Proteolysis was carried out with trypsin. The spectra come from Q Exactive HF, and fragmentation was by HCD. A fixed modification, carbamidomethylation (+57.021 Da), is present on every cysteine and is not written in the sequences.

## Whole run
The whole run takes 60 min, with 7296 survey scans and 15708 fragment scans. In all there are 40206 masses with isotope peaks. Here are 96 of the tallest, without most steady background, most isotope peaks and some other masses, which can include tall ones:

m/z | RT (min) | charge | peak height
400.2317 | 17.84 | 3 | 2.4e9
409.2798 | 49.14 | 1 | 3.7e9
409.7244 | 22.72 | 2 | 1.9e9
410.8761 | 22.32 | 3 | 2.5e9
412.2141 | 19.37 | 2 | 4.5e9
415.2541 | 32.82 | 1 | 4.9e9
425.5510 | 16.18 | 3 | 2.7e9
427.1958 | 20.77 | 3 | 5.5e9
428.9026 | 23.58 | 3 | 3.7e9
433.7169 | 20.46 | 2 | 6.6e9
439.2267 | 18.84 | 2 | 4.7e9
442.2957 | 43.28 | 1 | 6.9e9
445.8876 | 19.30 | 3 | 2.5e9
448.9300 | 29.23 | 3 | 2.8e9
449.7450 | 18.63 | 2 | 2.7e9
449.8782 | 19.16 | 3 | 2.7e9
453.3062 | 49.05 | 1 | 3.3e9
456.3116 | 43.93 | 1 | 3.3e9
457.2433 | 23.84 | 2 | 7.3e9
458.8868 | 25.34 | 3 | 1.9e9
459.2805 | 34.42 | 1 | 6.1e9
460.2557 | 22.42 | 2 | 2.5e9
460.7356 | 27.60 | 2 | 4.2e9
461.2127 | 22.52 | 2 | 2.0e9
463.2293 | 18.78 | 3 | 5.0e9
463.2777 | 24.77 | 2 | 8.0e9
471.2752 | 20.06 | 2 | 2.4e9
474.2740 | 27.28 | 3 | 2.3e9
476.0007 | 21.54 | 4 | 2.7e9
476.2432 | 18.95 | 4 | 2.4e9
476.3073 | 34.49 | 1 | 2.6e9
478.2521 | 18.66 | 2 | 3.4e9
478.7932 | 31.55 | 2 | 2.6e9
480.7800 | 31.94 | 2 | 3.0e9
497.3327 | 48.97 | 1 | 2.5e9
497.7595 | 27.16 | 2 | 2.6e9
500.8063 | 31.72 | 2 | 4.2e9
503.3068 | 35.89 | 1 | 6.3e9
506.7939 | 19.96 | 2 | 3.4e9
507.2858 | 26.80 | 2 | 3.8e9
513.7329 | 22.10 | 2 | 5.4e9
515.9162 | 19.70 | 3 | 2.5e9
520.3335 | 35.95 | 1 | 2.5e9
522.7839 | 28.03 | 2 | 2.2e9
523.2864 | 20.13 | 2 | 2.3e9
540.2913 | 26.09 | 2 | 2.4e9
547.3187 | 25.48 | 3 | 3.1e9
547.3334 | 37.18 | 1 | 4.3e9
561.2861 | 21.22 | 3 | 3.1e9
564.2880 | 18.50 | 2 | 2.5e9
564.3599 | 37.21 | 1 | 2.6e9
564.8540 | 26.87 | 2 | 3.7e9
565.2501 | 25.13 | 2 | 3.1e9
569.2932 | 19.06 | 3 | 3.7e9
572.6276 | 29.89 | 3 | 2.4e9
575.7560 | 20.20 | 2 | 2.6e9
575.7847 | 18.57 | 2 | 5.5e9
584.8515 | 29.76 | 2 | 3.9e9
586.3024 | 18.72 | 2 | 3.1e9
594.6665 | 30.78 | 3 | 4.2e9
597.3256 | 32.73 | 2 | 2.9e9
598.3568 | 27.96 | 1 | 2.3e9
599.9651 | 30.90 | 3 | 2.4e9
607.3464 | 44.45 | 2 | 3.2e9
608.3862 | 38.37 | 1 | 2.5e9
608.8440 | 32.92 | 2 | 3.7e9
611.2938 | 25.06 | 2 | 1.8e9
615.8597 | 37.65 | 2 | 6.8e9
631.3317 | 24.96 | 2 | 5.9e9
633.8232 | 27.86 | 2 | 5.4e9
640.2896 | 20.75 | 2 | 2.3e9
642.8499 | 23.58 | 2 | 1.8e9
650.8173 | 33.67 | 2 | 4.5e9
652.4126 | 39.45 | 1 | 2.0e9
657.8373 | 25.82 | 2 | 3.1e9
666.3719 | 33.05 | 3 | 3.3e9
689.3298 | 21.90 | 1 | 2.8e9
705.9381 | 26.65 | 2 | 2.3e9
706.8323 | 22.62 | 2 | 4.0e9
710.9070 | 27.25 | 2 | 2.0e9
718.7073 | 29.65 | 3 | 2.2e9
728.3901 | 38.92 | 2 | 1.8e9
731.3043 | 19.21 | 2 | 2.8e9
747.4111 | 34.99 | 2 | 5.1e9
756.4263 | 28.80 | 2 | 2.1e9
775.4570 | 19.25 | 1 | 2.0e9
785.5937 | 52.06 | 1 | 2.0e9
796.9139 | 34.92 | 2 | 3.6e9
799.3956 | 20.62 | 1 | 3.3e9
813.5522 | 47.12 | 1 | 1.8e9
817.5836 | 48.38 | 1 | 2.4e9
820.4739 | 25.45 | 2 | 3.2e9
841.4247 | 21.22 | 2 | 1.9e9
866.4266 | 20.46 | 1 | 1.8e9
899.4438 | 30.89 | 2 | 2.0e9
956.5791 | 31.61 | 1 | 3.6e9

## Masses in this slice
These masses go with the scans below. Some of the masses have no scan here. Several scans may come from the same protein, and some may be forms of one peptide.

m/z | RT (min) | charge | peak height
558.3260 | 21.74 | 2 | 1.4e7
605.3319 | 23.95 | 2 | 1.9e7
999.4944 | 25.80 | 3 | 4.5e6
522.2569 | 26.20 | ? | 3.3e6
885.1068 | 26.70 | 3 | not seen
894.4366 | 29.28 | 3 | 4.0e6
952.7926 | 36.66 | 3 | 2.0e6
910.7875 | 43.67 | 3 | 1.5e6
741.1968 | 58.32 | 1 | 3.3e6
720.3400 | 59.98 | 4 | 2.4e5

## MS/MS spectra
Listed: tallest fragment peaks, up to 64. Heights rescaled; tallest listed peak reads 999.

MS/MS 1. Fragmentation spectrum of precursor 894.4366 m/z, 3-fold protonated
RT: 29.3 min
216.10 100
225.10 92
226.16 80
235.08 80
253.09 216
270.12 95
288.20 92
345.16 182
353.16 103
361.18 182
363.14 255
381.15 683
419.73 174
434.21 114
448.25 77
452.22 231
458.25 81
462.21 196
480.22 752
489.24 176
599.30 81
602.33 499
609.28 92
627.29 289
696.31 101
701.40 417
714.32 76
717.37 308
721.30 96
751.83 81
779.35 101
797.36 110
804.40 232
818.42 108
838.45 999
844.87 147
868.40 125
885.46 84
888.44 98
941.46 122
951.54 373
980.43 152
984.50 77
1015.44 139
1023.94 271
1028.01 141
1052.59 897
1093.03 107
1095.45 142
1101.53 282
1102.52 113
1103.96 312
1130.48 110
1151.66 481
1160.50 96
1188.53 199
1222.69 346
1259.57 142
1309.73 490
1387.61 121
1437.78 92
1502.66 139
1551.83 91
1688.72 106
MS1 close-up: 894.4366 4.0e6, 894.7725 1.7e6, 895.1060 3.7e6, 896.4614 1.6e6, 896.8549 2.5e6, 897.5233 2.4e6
Hits:
1. [Formyl]-HSQVFSTAEDNQSAVTIHVLQGER, 75%
2. HS[Formyl]QVFSTAEDNQSAVTIHVLQGER, 15%
The doubt is over which residue is modified.
Marked peaks for the first candidate:
m/z 838.45: y7
m/z 1052.59: y9
m/z 480.22: b4
m/z 381.15: b3
m/z 602.33: y5
m/z 1309.73: y12
m/z 1151.66: y10
m/z 701.40: y6
m/z 951.54: y8
m/z 1222.69: y11
m/z 627.29: b5
m/z 1101.53: y20²⁺
m/z 363.14: b3-H2O
m/z 452.22: a4
m/z 253.09: b2
m/z 462.21: b4-H2O
m/z 361.18: y3
m/z 489.24: y4
m/z 419.73: y7²⁺
m/z 1028.01: y19²⁺
m/z 1015.44: b9
m/z 868.40: b8-H2O
m/z 797.36: b7-H2O
m/z 1130.48: b10
m/z 1093.03: y20-NH3²⁺
m/z 353.16: a3
m/z 696.31: b6-H2O
m/z 216.10: internal SQ
m/z 888.44: parent-H2O³⁺
m/z 721.30: b13-H2O²⁺
m/z 609.28: b5-H2O
m/z 225.10: a2
m/z 1437.78: y13
m/z 1551.83: y14
m/z 599.30: a5
m/z 235.08: b2-H2O
m/z 984.50: y18²⁺
m/z 714.32: b6

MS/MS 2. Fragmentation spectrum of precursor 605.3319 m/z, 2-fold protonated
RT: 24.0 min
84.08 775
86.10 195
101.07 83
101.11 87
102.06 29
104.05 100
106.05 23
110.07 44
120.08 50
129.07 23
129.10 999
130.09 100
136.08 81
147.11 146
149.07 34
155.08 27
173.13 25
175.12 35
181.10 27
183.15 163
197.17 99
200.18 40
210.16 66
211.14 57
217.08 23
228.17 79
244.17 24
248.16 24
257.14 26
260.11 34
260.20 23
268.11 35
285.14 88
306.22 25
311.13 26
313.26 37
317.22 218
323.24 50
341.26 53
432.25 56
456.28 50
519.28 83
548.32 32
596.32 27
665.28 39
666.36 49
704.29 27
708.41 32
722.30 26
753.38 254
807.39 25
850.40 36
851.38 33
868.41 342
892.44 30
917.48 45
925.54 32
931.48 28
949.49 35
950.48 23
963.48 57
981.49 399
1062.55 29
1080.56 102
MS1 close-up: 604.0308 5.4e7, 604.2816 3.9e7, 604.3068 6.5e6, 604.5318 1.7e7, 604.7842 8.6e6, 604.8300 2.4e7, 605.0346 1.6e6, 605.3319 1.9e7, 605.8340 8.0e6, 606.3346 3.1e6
Hits:
1. TNYTVVVDGIK as its M+1 isotope, 45%
Marked peaks:
m/z 129.10: y1-H2O
m/z 84.08: Imm-K-NH3
m/z 317.22: y3
m/z 86.10: Imm-L/I
m/z 147.11: y1
m/z 130.09: y1-NH3
m/z 101.11: Imm-K
m/z 136.08: Imm-Y
m/z 432.25: y4
m/z 892.44: b8
m/z 1062.55: b10
m/z 596.32: parent-NH3²⁺
m/z 260.20: y2

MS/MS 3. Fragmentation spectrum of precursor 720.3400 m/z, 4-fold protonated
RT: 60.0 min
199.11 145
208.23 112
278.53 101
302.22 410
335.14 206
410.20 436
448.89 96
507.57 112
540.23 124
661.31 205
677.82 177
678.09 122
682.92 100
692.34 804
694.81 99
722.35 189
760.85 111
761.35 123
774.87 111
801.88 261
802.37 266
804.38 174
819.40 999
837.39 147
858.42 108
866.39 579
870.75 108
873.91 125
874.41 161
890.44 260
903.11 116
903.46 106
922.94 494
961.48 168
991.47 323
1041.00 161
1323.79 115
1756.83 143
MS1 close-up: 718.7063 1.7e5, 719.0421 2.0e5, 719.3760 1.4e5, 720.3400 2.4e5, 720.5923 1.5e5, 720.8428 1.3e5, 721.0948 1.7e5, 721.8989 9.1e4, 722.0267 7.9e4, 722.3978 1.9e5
Hits:
1. GNPTVEAEVHLEGGFVGMAAAPSGASTGSR plus a sodium ion in place of a proton (+21.982 Da), site not determined, 40%
Marked peaks:
m/z 819.40: y9
m/z 866.39: y19²⁺
m/z 922.94: y20²⁺
m/z 410.20: y9²⁺
m/z 991.47: y21²⁺
m/z 802.37: y9-NH3
m/z 890.44: y10
m/z 661.31: y21³⁺
m/z 722.35: y8
m/z 961.48: y11
m/z 1041.00: y22²⁺
m/z 199.11: internal PT
m/z 903.11: y28³⁺
m/z 870.75: y27³⁺
m/z 858.42: b17²⁺

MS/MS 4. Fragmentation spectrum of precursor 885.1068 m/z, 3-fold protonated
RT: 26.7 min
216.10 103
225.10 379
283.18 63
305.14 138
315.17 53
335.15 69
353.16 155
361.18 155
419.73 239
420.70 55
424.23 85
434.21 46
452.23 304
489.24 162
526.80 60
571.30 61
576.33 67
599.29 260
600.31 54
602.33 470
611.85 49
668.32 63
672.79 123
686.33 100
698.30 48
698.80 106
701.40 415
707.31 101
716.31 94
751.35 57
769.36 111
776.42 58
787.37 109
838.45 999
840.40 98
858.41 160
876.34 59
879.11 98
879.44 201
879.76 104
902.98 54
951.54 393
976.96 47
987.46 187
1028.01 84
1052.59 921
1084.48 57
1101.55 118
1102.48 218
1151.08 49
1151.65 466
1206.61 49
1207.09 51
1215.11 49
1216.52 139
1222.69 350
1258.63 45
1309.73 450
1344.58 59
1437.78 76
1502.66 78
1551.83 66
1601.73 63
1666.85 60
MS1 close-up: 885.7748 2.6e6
Hits:
1. HSQVFSTAEDNQSAVTIHVLQGER, 99%
Marked peaks:
m/z 838.45: y7
m/z 1052.59: y9
m/z 602.33: y5
m/z 1151.65: y10
m/z 1309.73: y12
m/z 701.40: y6
m/z 951.54: y8
m/z 225.10: b2
m/z 1222.69: y11
m/z 452.23: b4
m/z 599.29: b5
m/z 419.73: y7²⁺
m/z 1102.48: b10
m/z 879.44: parent-NH3³⁺
m/z 987.46: b9
m/z 489.24: y4
m/z 858.41: b8
m/z 361.18: y3
m/z 353.16: b3
m/z 1216.52: b11
m/z 672.79: b12²⁺
m/z 1101.55: y20²⁺
m/z 769.36: b7-H2O
m/z 787.37: b7
m/z 216.10: internal SQ
m/z 707.31: b13-H2O²⁺
m/z 686.33: b6
m/z 840.40: b8-H2O
m/z 716.31: b13²⁺
m/z 424.23: a4
m/z 1028.01: y19²⁺
m/z 1502.66: b14
m/z 1437.78: y13
m/z 335.15: b3-H2O
m/z 576.33: y10²⁺
m/z 1551.83: y14
m/z 668.32: b6-H2O
m/z 1601.73: b15
m/z 571.30: a5
m/z 1666.85: y15
m/z 526.80: y9²⁺
m/z 1344.58: b12
m/z 776.42: y14²⁺
m/z 1084.48: b10-H2O
m/z 420.70: b8-H2O²⁺
m/z 315.17: internal SQV
m/z 1215.11: y22²⁺
m/z 1151.08: y21²⁺
m/z 611.85: y11²⁺
m/z 976.96: b18²⁺
m/z 434.21: b4-H2O
m/z 1258.63: y23²⁺

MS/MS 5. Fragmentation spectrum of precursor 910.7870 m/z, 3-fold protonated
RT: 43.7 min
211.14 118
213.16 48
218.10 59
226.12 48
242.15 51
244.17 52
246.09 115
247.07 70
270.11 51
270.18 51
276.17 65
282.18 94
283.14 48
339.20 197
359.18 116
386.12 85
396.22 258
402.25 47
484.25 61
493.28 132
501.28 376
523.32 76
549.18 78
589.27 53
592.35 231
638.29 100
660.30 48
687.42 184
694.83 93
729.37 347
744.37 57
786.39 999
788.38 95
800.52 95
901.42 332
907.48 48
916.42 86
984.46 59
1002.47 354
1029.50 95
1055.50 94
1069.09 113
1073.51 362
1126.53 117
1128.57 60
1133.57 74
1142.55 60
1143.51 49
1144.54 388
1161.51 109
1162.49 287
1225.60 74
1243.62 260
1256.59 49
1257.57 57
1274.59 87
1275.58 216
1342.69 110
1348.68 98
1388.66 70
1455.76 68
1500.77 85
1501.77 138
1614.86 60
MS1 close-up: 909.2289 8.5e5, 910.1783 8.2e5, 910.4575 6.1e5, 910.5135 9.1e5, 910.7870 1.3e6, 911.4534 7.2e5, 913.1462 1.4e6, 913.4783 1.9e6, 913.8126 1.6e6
Hits:
1. N[Deamidated]MITGAAQMDGAILVVAATDGPMPQTR, 70%
Marked peaks:
m/z 786.39: y7
m/z 1144.54: y11
m/z 501.28: y4
m/z 1073.51: y10
m/z 1002.47: y9
m/z 729.37: y6
m/z 901.42: y8
m/z 1162.49: b12
m/z 1243.62: y12
m/z 1275.58: b13
m/z 1126.53: y11-H2O
m/z 1342.69: y13
m/z 1055.50: y10-H2O
m/z 1225.60: y12-H2O
m/z 1388.66: b14
m/z 247.07: b2
m/z 1455.76: y14
m/z 276.17: y2
m/z 484.25: y4-NH3
m/z 984.46: y9-H2O
m/z 1257.57: b13-H2O
m/z 589.27: b6
m/z 242.15: internal GAI
m/z 270.11: internal DGP
m/z 270.18: internal VVA
m/z 213.16: internal LV
m/z 226.12: internal PQ
m/z 660.30: b7

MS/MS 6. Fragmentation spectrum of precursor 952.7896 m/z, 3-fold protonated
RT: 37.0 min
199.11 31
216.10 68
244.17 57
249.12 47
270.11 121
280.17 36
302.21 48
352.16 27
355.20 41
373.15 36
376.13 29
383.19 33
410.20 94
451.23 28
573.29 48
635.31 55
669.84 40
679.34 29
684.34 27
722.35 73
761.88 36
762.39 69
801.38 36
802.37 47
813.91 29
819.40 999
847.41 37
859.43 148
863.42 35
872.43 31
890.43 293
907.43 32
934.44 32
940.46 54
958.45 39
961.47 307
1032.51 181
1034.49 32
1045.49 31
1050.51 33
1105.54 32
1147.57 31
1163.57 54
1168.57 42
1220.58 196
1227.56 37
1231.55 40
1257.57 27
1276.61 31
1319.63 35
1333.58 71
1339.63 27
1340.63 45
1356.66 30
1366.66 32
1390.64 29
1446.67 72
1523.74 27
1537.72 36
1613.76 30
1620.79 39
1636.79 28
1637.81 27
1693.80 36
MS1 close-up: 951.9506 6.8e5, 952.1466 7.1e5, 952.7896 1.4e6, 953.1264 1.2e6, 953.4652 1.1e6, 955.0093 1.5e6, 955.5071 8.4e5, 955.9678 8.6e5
Hits:
1. GNPTVEAEVHLEGGFVGMAAAPSGASTGSR, 90%
Marked peaks:
m/z 819.40: y9
m/z 961.47: y11
m/z 890.43: y10
m/z 1220.58: y14
m/z 1032.51: y12
m/z 410.20: y9²⁺
m/z 722.35: y8
m/z 216.10: internal SGA
m/z 635.31: y7
m/z 1163.57: y13
m/z 802.37: y9-NH3
m/z 847.41: b17²⁺
m/z 1693.80: b17
m/z 801.38: y9-H2O
m/z 1537.72: b15
m/z 863.42: y27³⁺
m/z 1319.63: y15
m/z 1034.49: b10
m/z 199.11: internal PT
m/z 872.43: y10-H2O
m/z 1276.61: b12
m/z 1147.57: b11
m/z 1390.64: b14
m/z 451.23: b5-H2O
m/z 1636.79: b16
m/z 352.16: b4-H2O
m/z 1523.74: y17

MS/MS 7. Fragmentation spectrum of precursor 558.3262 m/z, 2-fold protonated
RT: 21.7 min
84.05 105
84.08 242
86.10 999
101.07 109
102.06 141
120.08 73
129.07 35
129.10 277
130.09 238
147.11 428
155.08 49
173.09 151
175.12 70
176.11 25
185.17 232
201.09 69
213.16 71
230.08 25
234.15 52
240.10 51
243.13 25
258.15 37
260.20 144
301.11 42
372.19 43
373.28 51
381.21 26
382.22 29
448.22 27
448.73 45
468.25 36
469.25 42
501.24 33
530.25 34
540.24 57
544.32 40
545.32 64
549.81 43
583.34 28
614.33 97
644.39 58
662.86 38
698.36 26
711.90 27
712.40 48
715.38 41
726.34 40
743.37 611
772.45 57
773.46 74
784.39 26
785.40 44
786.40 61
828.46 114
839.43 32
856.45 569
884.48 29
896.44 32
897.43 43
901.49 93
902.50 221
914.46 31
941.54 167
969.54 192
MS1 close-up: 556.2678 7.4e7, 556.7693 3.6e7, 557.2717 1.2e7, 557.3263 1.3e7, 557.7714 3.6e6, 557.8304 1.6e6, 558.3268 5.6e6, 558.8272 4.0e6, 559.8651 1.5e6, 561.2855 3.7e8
Hits:
1. RQESLELIK, 80%
Protein: Complement C3 (C3, A0A8M1FPW0, Ursus maritimus), if the peptide is right
Marked peaks:
m/z 86.10: Imm-L/I
m/z 743.37: b6
m/z 856.45: b7
m/z 147.11: y1
m/z 129.10: y1-H2O
m/z 84.08: Imm-K-NH3
m/z 130.09: y1-NH3
m/z 969.54: b8
m/z 941.54: a8
m/z 260.20: y2
m/z 102.06: Imm-E
m/z 828.46: a7
m/z 101.07: Imm-Q
m/z 84.05: Imm-E-H2O
m/z 614.33: b5
m/z 373.28: y3
m/z 372.19: b6²⁺
m/z 549.81: parent-NH3²⁺
m/z 715.38: a6
m/z 726.34: b6-NH3
m/z 501.24: b4
m/z 839.43: b7-NH3
m/z 243.13: internal LE

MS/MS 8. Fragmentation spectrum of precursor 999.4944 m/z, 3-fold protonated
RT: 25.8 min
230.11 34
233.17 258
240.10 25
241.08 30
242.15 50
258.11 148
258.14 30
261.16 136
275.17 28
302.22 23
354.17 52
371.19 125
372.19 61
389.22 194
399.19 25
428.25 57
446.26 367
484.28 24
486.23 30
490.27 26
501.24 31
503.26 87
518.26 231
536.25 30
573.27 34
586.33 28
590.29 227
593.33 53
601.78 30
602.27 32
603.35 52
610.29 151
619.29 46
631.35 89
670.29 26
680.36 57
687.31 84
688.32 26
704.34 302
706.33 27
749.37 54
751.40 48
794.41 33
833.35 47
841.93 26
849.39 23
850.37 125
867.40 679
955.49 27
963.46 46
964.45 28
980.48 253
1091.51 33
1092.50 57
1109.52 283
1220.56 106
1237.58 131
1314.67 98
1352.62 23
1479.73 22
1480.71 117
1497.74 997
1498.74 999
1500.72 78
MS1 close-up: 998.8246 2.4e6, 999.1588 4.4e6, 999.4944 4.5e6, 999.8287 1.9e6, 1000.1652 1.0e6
Hits: no reliable match

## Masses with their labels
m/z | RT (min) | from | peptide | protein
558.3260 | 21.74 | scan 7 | RQESLELIK (uncertain) | Complement C3 (A0A8M1FPW0), if the peptide is right
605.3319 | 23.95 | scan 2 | TNYTVVVDGIK as its M+1 isotope (only a guess) | -
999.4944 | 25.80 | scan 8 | unassigned | -
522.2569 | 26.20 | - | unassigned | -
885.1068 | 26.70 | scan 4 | HSQVFSTAEDNQSAVTIHVLQGER | -
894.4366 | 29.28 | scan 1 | [Formyl]-HSQVFSTAEDNQSAVTIHVLQGER (site uncertain) | -
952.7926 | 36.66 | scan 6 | GNPTVEAEVHLEGGFVGMAAAPSGASTGSR | -
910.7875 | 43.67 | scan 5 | N[Deamidated]MITGAAQMDGAILVVAATDGPMPQTR (uncertain) | -
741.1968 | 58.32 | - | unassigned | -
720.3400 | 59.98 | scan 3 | GNPTVEAEVHLEGGFVGMAAAPSGASTGSR + a sodium ion in place of a proton (+21.982 Da) (site open) (only a guess) | -